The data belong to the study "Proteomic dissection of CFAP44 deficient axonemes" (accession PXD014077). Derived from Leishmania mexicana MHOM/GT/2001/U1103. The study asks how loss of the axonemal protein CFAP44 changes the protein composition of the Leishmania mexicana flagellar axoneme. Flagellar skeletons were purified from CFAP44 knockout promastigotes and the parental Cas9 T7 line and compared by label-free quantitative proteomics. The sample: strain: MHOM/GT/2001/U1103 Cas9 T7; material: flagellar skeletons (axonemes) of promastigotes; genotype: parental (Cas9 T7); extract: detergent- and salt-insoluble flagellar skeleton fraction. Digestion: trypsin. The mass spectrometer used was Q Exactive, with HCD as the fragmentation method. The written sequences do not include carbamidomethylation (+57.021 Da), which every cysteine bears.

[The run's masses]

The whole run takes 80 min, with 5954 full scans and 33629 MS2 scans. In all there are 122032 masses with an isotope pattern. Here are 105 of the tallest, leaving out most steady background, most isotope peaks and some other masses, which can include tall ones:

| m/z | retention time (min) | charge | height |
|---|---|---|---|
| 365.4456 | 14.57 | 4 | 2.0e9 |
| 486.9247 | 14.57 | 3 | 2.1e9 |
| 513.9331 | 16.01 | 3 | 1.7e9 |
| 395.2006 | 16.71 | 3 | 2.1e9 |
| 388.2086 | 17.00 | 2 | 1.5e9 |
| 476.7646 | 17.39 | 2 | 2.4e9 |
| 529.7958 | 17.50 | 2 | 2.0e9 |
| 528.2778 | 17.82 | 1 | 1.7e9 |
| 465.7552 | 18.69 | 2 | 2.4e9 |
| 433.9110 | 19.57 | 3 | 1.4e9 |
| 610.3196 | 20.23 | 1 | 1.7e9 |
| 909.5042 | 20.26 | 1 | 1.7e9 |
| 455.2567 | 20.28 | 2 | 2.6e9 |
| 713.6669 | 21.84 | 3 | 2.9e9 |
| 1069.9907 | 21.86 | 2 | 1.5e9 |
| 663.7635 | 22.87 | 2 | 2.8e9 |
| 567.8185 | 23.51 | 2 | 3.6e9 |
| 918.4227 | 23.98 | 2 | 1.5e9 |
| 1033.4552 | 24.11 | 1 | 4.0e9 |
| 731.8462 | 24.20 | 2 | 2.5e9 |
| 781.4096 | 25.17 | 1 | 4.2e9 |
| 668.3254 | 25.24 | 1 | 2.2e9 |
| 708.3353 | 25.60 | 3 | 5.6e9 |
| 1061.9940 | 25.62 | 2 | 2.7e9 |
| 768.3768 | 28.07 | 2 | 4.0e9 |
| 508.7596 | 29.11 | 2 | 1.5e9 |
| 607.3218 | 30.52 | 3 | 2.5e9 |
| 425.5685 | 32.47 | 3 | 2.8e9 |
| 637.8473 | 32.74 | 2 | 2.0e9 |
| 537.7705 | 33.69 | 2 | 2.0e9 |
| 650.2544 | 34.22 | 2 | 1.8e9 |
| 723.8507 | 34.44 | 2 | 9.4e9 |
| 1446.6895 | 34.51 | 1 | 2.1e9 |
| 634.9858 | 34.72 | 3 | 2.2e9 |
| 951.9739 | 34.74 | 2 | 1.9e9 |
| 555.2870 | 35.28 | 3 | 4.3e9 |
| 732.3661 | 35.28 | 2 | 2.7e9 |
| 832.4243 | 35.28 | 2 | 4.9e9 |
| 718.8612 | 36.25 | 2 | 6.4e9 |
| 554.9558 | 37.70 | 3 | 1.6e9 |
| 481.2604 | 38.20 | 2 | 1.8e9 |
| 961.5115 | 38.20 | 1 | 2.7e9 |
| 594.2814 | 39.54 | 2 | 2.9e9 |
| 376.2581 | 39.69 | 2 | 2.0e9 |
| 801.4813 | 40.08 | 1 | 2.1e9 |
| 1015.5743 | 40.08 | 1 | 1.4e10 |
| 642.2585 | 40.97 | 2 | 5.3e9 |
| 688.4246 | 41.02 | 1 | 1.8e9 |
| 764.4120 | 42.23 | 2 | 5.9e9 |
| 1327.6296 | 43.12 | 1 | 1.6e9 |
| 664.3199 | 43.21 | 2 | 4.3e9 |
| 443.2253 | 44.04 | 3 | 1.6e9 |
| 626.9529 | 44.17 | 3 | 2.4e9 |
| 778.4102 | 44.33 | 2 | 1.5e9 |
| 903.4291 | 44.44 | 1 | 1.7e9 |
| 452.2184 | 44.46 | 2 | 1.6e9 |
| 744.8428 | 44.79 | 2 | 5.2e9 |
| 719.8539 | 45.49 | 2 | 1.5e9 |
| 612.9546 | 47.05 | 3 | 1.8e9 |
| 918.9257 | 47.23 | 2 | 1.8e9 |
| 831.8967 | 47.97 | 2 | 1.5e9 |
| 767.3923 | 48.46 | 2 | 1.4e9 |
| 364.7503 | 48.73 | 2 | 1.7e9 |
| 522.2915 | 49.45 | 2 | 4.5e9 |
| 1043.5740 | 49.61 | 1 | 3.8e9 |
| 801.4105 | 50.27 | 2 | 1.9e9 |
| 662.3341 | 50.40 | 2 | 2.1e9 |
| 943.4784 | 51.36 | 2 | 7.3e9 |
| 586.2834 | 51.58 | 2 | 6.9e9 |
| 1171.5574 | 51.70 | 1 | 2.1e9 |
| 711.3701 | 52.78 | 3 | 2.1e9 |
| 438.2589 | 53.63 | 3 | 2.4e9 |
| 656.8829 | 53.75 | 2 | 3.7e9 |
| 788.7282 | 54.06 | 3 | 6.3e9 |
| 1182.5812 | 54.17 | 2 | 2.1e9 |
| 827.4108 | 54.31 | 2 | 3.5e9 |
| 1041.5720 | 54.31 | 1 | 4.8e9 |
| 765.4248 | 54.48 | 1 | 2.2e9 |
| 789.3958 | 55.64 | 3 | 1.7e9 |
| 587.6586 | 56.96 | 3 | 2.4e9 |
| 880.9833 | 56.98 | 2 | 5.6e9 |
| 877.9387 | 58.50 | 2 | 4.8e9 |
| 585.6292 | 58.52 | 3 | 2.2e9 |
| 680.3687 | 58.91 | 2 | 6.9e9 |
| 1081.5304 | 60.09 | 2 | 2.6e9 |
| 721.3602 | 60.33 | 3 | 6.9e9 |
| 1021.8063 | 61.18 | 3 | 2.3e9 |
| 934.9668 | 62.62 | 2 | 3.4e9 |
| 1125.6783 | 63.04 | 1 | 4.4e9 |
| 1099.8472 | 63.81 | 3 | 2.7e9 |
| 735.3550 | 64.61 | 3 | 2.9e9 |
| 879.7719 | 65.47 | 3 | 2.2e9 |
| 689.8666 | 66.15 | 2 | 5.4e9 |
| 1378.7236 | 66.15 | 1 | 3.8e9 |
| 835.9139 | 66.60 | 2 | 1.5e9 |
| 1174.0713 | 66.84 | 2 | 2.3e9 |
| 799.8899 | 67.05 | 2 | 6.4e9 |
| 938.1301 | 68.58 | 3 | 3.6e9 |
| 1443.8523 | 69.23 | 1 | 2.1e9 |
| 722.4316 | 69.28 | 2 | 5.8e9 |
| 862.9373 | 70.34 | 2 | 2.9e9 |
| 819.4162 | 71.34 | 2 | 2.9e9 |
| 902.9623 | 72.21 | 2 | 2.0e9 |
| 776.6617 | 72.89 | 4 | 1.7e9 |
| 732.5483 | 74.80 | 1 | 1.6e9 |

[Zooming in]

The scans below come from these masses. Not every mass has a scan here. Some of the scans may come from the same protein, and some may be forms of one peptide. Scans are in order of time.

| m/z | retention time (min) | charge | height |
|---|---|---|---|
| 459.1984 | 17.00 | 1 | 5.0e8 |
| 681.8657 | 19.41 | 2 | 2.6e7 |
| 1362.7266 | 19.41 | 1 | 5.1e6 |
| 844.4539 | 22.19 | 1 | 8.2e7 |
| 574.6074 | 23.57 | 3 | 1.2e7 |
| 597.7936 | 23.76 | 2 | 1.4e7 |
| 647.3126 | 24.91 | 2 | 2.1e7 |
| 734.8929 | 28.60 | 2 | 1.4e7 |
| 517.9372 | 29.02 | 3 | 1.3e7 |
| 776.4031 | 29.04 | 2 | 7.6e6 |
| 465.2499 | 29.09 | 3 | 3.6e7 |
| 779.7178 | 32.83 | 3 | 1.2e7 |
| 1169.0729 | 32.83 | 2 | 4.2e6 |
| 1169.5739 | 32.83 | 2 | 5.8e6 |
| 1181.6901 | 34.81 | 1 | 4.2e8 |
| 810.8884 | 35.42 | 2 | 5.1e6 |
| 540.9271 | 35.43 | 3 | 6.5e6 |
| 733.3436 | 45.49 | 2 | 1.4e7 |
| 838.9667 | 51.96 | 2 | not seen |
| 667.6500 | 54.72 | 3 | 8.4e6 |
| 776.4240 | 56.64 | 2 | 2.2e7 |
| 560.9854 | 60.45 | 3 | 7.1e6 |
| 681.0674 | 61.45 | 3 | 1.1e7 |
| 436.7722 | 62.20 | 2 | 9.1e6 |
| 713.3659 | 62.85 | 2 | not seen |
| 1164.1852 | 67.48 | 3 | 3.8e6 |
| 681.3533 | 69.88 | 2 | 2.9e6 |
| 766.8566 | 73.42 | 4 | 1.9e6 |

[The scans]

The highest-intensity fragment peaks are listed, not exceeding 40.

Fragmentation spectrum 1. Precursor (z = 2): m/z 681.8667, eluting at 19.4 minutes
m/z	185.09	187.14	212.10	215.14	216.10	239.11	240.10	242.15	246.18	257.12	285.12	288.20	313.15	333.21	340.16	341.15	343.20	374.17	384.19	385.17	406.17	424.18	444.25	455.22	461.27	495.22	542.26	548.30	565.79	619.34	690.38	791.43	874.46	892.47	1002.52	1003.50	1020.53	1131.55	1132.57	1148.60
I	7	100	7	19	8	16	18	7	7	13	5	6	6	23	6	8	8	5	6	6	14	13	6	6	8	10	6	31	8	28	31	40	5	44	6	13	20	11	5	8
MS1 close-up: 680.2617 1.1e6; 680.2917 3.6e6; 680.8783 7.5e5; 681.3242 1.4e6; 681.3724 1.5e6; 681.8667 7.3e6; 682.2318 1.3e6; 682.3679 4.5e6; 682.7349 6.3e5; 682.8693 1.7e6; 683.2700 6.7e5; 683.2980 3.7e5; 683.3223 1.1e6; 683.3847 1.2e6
Proposed peptide: TLQQTTAASQSVK
Chance of being right: 99%
Protein: Uncharacterized protein (LMXM_29_2390, E9B112)
Assignments:
a2	187.14
y9	892.47
y8	791.43
y7	690.38
y5	548.30
y6	619.34
y3	333.21
y10	1020.53
b2	215.14
internal QQ	257.12
y10-NH3	1003.50
y11	1148.60
b3	343.20
internal SQ	216.10
y4	461.27
y11-H2O^2	565.79
y2	246.18
internal LQ	242.15
y10-H2O	1002.52
y4-NH3	444.25
internal ASQS	374.17
y9-H2O	874.46

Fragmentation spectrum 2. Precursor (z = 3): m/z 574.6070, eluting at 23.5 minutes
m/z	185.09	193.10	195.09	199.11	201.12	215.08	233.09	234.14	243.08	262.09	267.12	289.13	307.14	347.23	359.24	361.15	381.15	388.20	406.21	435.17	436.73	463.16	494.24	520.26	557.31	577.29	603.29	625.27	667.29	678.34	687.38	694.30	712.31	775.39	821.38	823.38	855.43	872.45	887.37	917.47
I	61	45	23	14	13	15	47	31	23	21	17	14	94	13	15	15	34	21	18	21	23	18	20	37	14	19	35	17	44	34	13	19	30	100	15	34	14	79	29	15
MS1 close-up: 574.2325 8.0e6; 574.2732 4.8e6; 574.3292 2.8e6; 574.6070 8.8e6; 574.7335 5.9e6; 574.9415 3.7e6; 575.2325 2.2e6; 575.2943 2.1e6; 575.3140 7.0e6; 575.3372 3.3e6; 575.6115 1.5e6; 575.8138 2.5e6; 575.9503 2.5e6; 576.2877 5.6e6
Proposed peptide: HGADLMSHPPTATTER with an M+1 precursor
Chance of being right: 99%
Protein: Uncharacterized protein (LMXM_29_2390, E9B112)
Assignments:
y7	775.39
y8	872.45
b4	381.15
y6	678.34
b7	712.31
b2	195.09
y8^2	436.73
y7^2	388.20
b5	494.24
y5	577.29
b7-H2O	694.30
b6	625.27
y8-NH3	855.43

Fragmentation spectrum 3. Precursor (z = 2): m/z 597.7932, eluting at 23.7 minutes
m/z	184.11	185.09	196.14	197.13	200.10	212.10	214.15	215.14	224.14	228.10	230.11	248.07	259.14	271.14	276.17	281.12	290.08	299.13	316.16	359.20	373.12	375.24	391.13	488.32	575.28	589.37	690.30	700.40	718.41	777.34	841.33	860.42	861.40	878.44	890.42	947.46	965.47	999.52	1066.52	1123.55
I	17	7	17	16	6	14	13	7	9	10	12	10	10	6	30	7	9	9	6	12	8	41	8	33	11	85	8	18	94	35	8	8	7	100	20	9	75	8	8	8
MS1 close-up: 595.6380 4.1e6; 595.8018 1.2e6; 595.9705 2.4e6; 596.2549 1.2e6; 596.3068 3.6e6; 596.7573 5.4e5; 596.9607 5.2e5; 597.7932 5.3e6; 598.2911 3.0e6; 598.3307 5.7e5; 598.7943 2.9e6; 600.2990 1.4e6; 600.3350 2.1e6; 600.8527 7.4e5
Proposed peptide: AGTSCETLVTR
Chance of being right: 99%
Protein: Uncharacterized protein (LMXM_29_2390, E9B112)
Assignments:
y7	878.44
y6	718.41
y5	589.37
y8	965.47
y3	375.24
y4	488.32
y2	276.17
y6-H2O	700.40
internal TL-H2O	197.13
b3-H2O	212.10
b3	230.11
y2-NH3	259.14
internal SC	248.07
y8-H2O	947.46
internal CE	290.08
b4-H2O	299.13
y9	1066.52
internal CET	391.13
internal CET-H2O	373.12
y10	1123.55
y7-H2O	860.42
internal TL	215.14

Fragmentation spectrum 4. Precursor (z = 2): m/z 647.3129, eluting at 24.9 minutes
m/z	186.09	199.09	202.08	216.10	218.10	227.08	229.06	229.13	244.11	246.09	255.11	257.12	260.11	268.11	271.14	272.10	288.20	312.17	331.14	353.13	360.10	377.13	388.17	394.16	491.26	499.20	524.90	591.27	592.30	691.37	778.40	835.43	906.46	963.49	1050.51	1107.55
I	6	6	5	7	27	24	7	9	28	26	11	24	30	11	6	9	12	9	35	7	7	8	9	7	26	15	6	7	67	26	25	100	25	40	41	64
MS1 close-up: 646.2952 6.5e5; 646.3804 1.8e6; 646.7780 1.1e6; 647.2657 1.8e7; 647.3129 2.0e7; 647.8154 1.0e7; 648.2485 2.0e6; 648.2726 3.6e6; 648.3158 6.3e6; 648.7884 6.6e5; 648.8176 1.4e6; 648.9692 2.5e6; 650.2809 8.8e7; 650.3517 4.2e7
Proposed peptide: WGSGAGSVTSSAAR
Chance of being right: 99%
Protein: Uncharacterized protein (LMXM_29_2390, E9B112)
Assignments:
y9	835.43
y6	592.30
y13	1107.55
y12	1050.51
y11	963.49
b3	331.14
b2	244.11
y7	691.37
y5	491.26
y10	906.46
y8	778.40
b4	388.17
y2-NH3	229.13
internal SGA	216.10
internal GAG	186.09
internal GSG	202.08

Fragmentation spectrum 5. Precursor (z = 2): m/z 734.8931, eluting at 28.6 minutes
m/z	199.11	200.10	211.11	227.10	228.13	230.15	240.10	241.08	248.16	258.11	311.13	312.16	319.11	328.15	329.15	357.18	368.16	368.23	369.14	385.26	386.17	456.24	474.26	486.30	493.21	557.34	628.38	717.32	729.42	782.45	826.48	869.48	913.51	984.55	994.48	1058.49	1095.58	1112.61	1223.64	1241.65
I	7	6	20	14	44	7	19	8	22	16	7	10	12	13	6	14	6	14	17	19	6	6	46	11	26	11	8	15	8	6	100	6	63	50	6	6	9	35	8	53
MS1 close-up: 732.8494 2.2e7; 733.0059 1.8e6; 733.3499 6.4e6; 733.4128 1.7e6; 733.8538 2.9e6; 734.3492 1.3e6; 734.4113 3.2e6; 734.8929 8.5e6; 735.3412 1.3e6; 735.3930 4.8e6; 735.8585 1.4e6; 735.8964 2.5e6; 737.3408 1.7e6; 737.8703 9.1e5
Proposed peptide: VQEQASPTAATPLR
Chance of being right: 99%
Protein: Uncharacterized protein (LMXM_29_2390, E9B112)
Assignments:
y8	826.48
y9	913.51
y12	1241.65
y10	984.55
b2	228.13
y11	1112.61
b2-NH3	211.11
internal QE-H2O	240.10
y3	385.26
internal QE	258.11
y3-NH3	368.23
b3	357.18
y5	557.34
y4	486.30
y11-NH3	1095.58
y12-H2O	1223.64
y7	729.42
y6	628.38
internal EQA-H2O	311.13
internal PT	199.11
internal EQA	329.15
internal QEQ-H2O	368.16
internal QEQ	386.17
internal QA	200.10

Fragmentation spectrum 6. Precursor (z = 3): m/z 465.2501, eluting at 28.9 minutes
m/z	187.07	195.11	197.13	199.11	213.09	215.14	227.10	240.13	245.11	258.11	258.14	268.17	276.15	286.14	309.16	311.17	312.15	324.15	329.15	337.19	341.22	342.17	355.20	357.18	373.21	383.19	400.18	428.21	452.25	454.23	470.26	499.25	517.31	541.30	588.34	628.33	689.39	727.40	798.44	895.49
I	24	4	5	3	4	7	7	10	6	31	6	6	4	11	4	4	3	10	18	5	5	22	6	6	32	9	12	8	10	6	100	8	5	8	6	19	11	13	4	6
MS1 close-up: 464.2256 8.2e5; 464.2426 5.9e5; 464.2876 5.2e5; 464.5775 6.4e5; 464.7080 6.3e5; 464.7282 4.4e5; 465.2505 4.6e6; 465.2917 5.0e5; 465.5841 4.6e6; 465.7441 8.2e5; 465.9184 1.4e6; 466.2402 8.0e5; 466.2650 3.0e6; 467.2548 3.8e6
Proposed peptide: not identified

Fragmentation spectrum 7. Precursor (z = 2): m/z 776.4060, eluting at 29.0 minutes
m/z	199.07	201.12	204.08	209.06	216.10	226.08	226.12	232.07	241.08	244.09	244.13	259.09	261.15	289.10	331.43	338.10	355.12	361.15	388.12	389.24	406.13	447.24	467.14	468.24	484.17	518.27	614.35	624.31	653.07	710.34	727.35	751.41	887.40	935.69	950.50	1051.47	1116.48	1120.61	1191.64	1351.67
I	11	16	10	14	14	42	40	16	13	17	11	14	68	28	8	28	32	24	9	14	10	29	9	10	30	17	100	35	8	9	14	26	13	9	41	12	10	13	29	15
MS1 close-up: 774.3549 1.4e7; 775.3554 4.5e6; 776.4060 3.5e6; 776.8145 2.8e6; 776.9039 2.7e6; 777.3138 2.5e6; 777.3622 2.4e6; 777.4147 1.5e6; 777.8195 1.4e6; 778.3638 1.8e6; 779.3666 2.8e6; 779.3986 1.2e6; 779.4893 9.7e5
Proposed peptide: TVCAGLAQHPQLEK
Chance of being right: 99%
Protein: Uncharacterized protein (LMXM_29_2390, E9B112)
Assignments:
y5	614.35
y8	950.50
y11	1191.64
internal CAG	289.10
y6	751.41
b3	361.15
b2	201.12
y12	1351.67
y3	389.24
y10	1120.61
internal PQLE	468.24

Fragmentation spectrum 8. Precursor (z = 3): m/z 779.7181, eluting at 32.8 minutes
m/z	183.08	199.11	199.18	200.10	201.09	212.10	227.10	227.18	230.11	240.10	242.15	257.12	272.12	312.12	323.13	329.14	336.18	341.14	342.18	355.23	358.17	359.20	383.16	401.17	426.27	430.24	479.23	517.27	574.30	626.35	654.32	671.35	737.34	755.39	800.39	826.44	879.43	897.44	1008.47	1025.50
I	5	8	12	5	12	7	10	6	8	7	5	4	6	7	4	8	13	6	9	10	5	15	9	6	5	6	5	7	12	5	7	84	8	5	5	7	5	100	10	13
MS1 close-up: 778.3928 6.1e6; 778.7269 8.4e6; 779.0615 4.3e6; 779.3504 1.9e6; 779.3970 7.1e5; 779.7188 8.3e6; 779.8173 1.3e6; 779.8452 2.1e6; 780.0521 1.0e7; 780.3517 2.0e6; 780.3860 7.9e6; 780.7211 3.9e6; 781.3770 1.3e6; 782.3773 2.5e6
Proposed peptide: LLQAEAEAEQTQQPEPGSAPSR
Chance of being right: 99%
Protein: Uncharacterized protein (LMXM_29_2390, E9B112)
Assignments:
y9	897.44
y7	671.35
y3	359.20
y10	1025.50
y7^2	336.18
a2	199.18
internal AE	201.09
y6	574.30
b3	355.23
internal PE	227.10
y10-NH3	1008.47
y3-NH3	342.18
internal QAE	329.14
internal PE-CO	199.11
internal QT	230.11
internal QT-H2O	212.10
y5	517.27
y7-NH3	654.32
b8	826.44
internal AEA	272.12
internal AEAE	401.17
b2	227.18
y4	430.24
internal QTQ	358.17
internal QA	200.10
b4	426.27
y8	800.39
b6	626.35
internal AE-H2O	183.08
b7	755.39
y9-H2O	879.43
internal LQ	242.15
internal QQ	257.12

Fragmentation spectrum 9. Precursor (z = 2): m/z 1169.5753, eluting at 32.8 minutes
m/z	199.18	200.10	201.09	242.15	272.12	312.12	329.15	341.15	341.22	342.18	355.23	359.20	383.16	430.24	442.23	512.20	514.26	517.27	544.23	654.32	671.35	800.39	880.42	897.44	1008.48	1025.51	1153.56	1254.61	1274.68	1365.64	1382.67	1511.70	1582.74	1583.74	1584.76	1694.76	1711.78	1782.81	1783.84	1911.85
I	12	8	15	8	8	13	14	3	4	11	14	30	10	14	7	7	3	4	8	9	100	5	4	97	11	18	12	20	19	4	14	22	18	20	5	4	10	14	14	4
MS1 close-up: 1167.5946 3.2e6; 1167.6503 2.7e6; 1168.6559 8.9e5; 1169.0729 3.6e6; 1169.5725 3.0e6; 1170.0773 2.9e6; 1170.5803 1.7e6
Proposed peptide: LLQAEAEAEQTQQPEPGSAPSR with an M+1 precursor
Chance of being right: 99%
Protein: Uncharacterized protein (LMXM_29_2390, E9B112)
Assignments:
y7	671.35
y9	897.44
y3	359.20
y14	1511.70
y12	1254.61
y15 isotope	1583.74
y15	1582.74
y10	1025.51
internal AE	201.09
y4	430.24
internal QAE	329.15
y17	1782.81
b3	355.23
y13	1382.67
a2	199.18
y11	1153.56
y10-NH3	1008.48
y3-NH3	342.18
y16	1711.78
y7-NH3	654.32
internal AEA	272.12
internal QA	200.10
internal LQ	242.15
internal LQAE	442.23
y8	800.39
y13-NH3	1365.64
y18	1911.85
y5	517.27
y9-NH3	880.42
y16-NH3	1694.76

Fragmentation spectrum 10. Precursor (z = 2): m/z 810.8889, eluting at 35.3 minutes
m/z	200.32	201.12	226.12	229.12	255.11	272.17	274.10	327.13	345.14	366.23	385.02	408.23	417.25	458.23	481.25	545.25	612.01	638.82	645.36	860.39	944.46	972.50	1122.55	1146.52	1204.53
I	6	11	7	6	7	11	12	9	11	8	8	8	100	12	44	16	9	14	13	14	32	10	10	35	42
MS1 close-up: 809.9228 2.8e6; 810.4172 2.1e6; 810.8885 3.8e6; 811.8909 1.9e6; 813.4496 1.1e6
Proposed peptide: AASDLSDCRLDIER
Chance of being right: 90%
Protein: Uncharacterized protein (LMXM_29_2390, E9B112)
Assignments:
y3	417.25
y7^2	481.25
b11	1204.53
y9-NH3	1146.52
y7-NH3	944.46
b6	545.25
y10^2	638.82
y5	645.36
b5	458.23
internal ASD	274.10
internal LS	201.12
b4	345.14
b4-H2O	327.13
internal DL	229.12

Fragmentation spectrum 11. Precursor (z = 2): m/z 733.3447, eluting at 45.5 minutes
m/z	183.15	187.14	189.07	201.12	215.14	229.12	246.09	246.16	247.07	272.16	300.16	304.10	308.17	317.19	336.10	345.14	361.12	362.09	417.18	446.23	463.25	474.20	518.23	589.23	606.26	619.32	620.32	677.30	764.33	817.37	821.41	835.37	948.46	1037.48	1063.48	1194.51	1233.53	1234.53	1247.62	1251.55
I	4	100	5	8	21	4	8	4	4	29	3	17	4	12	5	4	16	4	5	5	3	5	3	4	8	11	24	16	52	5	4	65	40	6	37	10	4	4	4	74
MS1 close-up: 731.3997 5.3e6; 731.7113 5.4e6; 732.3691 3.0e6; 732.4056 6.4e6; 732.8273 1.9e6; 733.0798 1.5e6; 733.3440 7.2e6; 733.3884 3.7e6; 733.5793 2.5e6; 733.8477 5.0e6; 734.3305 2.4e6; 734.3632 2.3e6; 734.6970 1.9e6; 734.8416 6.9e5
Proposed peptide: TIGMDLASACEAAR
Chance of being right: 99%
Protein: Uncharacterized protein (LMXM_29_2390, E9B112)
Assignments:
a2	187.14
y12	1251.55
y8	835.37
y7	764.33
y9	948.46
y10	1063.48
b3	272.16
b2	215.14
internal GMD	304.10
y6	677.30
internal ACE	361.12
y3	317.19
y11	1194.51
y5	606.26
internal DL-CO	201.12
internal IGMD	417.18
y8-H2O	817.37
internal GM	189.07
y4	446.23
internal DL	229.12
y12-NH3	1234.53
y12-H2O	1233.53
y5-NH3	589.23
y2	246.16
internal MD	247.07
b5	518.23

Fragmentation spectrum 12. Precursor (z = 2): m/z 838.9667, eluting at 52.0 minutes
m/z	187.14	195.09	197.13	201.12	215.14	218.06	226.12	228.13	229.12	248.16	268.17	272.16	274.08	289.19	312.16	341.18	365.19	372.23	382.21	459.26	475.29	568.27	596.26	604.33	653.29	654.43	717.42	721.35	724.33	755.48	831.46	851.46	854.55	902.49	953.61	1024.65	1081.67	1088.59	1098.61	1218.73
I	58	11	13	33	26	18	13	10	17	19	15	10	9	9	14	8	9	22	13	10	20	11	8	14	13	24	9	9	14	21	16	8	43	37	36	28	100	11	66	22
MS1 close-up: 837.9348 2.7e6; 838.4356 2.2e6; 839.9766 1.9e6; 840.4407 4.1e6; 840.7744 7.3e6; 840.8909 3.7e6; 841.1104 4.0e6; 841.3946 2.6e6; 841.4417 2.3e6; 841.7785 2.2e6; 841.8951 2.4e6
Proposed peptide: DITEHGAVVTPVALVR
Chance of being right: 99%
Protein: Uncharacterized protein (LMXM_29_2390, E9B112)
Assignments:
y11	1081.67
internal IT-CO	187.14
y8	854.55
y9	953.61
a2	201.12
y10	1024.65
internal IT	215.14
y6	654.43
y12	1218.73
y7	755.48
b2	229.12
internal PVA	268.17
b7	724.33
b3-H2O	312.16
b6	653.29
internal PV	197.13
internal HG	195.09
a5	568.27
internal GAV	228.13
b5	596.26

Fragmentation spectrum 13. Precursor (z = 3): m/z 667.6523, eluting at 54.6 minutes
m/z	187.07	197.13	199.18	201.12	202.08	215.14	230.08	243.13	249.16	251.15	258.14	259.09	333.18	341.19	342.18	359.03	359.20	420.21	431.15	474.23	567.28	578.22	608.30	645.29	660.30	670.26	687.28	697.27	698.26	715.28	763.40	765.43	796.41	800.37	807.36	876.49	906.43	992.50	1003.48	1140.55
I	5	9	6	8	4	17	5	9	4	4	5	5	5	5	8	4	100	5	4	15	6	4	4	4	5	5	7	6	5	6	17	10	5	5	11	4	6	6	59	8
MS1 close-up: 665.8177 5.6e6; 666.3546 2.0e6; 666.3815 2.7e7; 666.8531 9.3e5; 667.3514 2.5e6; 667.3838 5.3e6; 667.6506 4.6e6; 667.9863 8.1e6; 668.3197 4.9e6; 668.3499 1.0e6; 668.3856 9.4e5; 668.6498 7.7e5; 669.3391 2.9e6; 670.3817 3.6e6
Proposed peptide: GLLSNDNFHPVFADDPSR
Chance of being right: 90%
Protein: Uncharacterized protein (LMXM_29_2390, E9B112)
Assignments:
y3	359.20
y9	1003.48
y4	474.23
y7	807.36
internal PV	197.13
internal LS	201.12
y3-NH3	342.18
y10	1140.55
y8	906.43
internal ND	230.08
y3-H2O	341.19
y6	660.30
internal AD	187.07
internal SN	202.08
internal PVFADD	645.29
internal SNDN	431.15

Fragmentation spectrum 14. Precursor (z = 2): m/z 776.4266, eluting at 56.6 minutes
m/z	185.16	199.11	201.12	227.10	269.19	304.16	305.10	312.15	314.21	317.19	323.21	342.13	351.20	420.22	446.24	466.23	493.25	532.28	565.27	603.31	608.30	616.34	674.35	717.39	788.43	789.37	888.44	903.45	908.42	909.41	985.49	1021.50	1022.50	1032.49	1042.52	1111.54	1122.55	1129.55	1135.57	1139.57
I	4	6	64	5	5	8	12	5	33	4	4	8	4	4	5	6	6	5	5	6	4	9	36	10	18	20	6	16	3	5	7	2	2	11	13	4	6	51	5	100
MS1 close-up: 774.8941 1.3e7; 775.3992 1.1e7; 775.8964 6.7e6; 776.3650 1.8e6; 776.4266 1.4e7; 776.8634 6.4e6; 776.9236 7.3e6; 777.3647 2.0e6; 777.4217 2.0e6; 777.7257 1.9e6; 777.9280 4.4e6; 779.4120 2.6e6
Proposed peptide: SLLVPGPVDAAVEER
Chance of being right: 99%
Protein: Uncharacterized protein (LMXM_29_2390, E9B112)
Assignments:
y11	1139.57
b2	201.12
y6	674.35
b3	314.21
y7	789.37
y10	1042.52
y2	304.16
y9	985.49
internal PGPVD	466.23
y5	603.31
y9^2	493.25
y8	888.44
y11-NH3	1122.55
y4	532.28
internal PVD	312.15
internal VPGP	351.20

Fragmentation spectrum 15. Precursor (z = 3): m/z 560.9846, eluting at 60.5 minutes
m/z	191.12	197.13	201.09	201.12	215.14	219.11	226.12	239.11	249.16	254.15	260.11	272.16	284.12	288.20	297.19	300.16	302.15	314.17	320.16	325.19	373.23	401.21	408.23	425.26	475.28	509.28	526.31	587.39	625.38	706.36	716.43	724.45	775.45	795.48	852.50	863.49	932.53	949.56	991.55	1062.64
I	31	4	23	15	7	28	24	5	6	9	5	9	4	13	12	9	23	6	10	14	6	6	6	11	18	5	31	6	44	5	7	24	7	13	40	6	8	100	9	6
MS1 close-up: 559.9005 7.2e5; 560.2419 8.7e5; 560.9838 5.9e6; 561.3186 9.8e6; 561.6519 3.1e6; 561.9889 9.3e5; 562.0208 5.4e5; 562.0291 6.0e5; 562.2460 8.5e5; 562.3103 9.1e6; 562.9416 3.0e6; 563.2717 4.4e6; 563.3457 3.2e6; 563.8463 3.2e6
Proposed peptide: FATVAELPGAVVTHLR
Chance of being right: 99%
Protein: Uncharacterized protein (LMXM_29_2390, E9B112)
Assignments:
y9	949.56
y5	625.38
y8	852.50
y4	526.31
a2	191.12
b2	219.11
internal PGA	226.12
y6	724.45
internal AE	201.09
b3-H2O	302.15
y9^2	475.28
internal TV	201.12
internal PGAV	325.19
y7	795.48
y2	288.20
y3	425.26
b3	320.16
internal ATV	272.16
internal ATV-H2O	254.15
internal VAE	300.16
y9-NH3	932.53
internal AEL	314.17
y3-NH3	408.23
y10	1062.64
y4-NH3	509.28
internal TH	239.11

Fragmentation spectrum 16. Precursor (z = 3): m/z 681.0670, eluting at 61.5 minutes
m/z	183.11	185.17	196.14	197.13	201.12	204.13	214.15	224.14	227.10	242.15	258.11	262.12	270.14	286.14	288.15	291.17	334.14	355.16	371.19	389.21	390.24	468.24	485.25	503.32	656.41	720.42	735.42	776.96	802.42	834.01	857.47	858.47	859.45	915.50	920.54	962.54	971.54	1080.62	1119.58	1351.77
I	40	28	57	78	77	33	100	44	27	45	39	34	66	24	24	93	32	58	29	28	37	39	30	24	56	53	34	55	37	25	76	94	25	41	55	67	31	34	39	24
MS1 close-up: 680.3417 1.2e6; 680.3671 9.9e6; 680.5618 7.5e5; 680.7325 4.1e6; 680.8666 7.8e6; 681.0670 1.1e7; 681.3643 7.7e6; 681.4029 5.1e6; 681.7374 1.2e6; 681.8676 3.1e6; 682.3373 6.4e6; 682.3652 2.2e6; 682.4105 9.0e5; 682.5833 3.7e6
Proposed peptide: VTSSLIATGLGERVPLALSR with an M+1 precursor
Chance of being right: 90%
Protein: Uncharacterized protein (LMXM_29_2390, E9B112)
Assignments:
b2	201.12
y19-NH3^2	962.54
b3-H2O	270.14
y6	656.41
y18^2	920.54
y15^2	776.96
y14^2	720.42
b2-H2O	183.11
y10-NH3	1080.62
b3	288.15
y13-NH3	1351.77

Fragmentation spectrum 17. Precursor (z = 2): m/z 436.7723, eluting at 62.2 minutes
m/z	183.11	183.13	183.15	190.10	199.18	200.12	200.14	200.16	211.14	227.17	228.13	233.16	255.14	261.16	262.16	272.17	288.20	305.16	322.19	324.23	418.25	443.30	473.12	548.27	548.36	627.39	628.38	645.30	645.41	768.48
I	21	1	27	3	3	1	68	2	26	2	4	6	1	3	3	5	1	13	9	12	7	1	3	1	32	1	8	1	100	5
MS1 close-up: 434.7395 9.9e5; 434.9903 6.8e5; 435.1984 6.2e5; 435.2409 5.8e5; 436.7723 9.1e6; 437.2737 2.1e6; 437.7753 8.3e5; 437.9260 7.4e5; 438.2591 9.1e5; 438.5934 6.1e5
Proposed peptide: NLPLLFR
Chance of being right: 90%
Protein: Uncharacterized protein (LMXM_29_2390, E9B112)
Assignments:
y5	645.41
a2	200.14
y4	548.36
internal LP-CO	183.15
internal LP	211.14
y2-NH3	305.16
internal LPL	324.23
y2	322.19
y5-NH3	628.38
y3-NH3	418.25
internal LF-CO	233.16
b2	228.13
internal LF	261.16
internal LL-CO	199.18
internal LL	227.17

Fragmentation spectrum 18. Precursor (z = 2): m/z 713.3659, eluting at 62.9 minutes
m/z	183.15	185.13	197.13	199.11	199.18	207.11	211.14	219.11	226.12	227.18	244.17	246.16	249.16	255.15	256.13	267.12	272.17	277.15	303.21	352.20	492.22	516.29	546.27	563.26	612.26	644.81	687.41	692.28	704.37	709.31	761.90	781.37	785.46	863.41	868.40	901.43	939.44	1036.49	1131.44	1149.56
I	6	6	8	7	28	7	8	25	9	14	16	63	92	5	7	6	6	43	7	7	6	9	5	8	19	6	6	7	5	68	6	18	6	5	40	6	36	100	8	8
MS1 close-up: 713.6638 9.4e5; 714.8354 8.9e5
Proposed peptide: YILPASAFAMDAR
Chance of being right: 99%
Protein: Uncharacterized protein (LMXM_29_2390, E9B112)
Assignments:
y10	1036.49
a2	249.16
y2	246.16
b2	277.15
y8	868.40
y9	939.44
internal IL-CO	199.18
internal AF	219.11
y7	781.37
internal IL	227.18
y11	1149.56
y5	563.26
internal LP	211.14
internal PAS	256.13
internal LP-CO	183.15
y4	492.22

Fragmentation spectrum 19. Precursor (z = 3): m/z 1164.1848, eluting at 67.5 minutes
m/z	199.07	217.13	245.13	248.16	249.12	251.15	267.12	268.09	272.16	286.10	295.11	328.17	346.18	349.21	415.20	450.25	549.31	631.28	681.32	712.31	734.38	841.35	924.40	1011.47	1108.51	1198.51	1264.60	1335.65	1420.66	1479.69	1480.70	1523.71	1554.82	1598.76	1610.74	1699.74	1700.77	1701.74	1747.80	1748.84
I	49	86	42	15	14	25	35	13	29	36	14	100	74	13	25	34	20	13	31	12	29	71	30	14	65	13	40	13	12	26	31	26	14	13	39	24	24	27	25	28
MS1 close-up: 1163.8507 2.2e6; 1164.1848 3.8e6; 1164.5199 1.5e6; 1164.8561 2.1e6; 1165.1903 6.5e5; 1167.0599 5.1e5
Proposed peptide: DTSPFTVQCTWTMWHSSTAVGPGICCATTTK with an M+2 precursor
Chance of being right: 85%
Other candidates: something unlisted (15%)
Protein: Uncharacterized protein (LMXM_29_2390, E9B112)
Assignments:
internal PFT-H2O	328.17
internal PFT	346.18
y7	841.35
y10	1108.51
b2-H2O	199.07
y12	1264.60
y16	1610.74
b3-H2O	286.10
y4	450.25
y6	681.32
internal TAV	272.16
y15	1523.71
y17	1747.80
y2	248.16
y9	1011.47
b6-H2O	631.28
y13	1335.65
y3	349.21

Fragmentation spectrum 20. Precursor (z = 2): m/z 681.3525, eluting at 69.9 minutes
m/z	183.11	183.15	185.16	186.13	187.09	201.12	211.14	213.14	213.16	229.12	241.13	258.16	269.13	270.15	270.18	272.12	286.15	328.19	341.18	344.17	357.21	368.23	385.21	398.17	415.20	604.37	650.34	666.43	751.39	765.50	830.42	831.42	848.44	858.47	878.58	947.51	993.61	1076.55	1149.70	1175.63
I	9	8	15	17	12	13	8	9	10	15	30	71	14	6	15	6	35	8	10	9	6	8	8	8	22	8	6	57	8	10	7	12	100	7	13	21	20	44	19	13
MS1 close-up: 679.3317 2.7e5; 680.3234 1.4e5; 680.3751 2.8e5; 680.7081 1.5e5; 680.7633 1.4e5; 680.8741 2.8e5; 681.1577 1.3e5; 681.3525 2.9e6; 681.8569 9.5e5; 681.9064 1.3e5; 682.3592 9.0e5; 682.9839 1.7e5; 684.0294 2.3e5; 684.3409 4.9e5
Proposed peptide: WVEVPTAAFWR
Chance of being right: 99%
Protein: Uncharacterized protein (LMXM_29_2390, E9B112)
Assignments:
y7	848.44
a2	258.16
y9	1076.55
b2	286.15
b3	415.20
y8	947.51
internal VE	229.12
internal VE-CO	201.12
y10	1175.63
y7-NH3	831.42
internal PTAA	341.18
y2-NH3	344.17
y6	751.39
internal VEV	328.19
y5	650.34
internal PTA	270.15

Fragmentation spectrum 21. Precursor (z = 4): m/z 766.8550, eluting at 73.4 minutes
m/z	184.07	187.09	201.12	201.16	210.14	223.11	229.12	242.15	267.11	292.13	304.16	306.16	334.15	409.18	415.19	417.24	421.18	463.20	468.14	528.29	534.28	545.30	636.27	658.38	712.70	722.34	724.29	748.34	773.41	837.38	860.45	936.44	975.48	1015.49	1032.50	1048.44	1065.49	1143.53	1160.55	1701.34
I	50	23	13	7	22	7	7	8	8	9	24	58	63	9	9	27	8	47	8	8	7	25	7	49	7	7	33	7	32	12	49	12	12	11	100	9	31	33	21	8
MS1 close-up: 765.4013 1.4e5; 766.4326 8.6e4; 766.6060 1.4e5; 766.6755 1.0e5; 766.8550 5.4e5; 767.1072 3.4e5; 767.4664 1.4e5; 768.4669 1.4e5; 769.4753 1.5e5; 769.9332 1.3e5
Proposed peptide: unknown

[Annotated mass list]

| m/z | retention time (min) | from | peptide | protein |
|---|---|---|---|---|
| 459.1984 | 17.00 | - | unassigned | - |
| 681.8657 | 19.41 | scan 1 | TLQQTTAASQSVK | Uncharacterized protein (E9B112) |
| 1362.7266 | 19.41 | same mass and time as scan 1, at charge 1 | TLQQTTAASQSVK | Uncharacterized protein (E9B112) |
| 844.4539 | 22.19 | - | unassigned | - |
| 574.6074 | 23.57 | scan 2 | HGADLMSHPPTATTER with an M+1 precursor | Uncharacterized protein (E9B112) |
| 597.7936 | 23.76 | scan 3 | AGTSCETLVTR | Uncharacterized protein (E9B112) |
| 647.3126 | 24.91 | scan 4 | WGSGAGSVTSSAAR | Uncharacterized protein (E9B112) |
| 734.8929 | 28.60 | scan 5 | VQEQASPTAATPLR | Uncharacterized protein (E9B112) |
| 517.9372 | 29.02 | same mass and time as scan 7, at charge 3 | TVCAGLAQHPQLEK | Uncharacterized protein (E9B112) |
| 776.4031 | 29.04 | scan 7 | TVCAGLAQHPQLEK | Uncharacterized protein (E9B112) |
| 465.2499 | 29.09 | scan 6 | unassigned | - |
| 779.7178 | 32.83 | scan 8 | LLQAEAEAEQTQQPEPGSAPSR | Uncharacterized protein (E9B112) |
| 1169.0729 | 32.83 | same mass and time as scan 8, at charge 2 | LLQAEAEAEQTQQPEPGSAPSR | Uncharacterized protein (E9B112) |
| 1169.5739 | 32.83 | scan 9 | LLQAEAEAEQTQQPEPGSAPSR with an M+1 precursor | Uncharacterized protein (E9B112) |
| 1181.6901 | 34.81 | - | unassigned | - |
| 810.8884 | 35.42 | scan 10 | AASDLSDCRLDIER | Uncharacterized protein (E9B112) |
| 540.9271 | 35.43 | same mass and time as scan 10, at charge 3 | AASDLSDCRLDIER | Uncharacterized protein (E9B112) |
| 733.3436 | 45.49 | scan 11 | TIGMDLASACEAAR | Uncharacterized protein (E9B112) |
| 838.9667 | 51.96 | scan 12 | DITEHGAVVTPVALVR | Uncharacterized protein (E9B112) |
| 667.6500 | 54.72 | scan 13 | GLLSNDNFHPVFADDPSR | Uncharacterized protein (E9B112) |
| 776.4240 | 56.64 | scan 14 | SLLVPGPVDAAVEER | Uncharacterized protein (E9B112) |
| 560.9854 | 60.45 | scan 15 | FATVAELPGAVVTHLR | Uncharacterized protein (E9B112) |
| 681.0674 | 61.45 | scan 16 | VTSSLIATGLGERVPLALSR with an M+1 precursor | Uncharacterized protein (E9B112) |
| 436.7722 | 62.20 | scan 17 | NLPLLFR | Uncharacterized protein (E9B112) |
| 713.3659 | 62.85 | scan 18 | YILPASAFAMDAR | Uncharacterized protein (E9B112) |
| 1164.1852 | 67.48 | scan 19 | DTSPFTVQCTWTMWHSSTAVGPGICCATTTK with an M+2 precursor | Uncharacterized protein (E9B112) |
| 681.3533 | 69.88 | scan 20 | WVEVPTAAFWR | Uncharacterized protein (E9B112) |
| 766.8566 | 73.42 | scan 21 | unassigned | - |

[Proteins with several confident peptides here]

- Scans 1, 2, 3, 4, 5, 7, 8, 9, 10, 11, 12, 13, 14, 15, 16, 17, 18, 19 and 20: 18 peptides of Uncharacterized protein (LMXM_29_2390, E9B112). These scans cover residues 92-105, 174-184, 270-306, 355-370, 487-500, 768-781, 856-871, 1282-1294, 1408-1428, 1523-1542, 1680-1693, 1788-1805, 2279-2309, 2825-2835, 3211-3223 and 3364-3379 of its 3788 residues.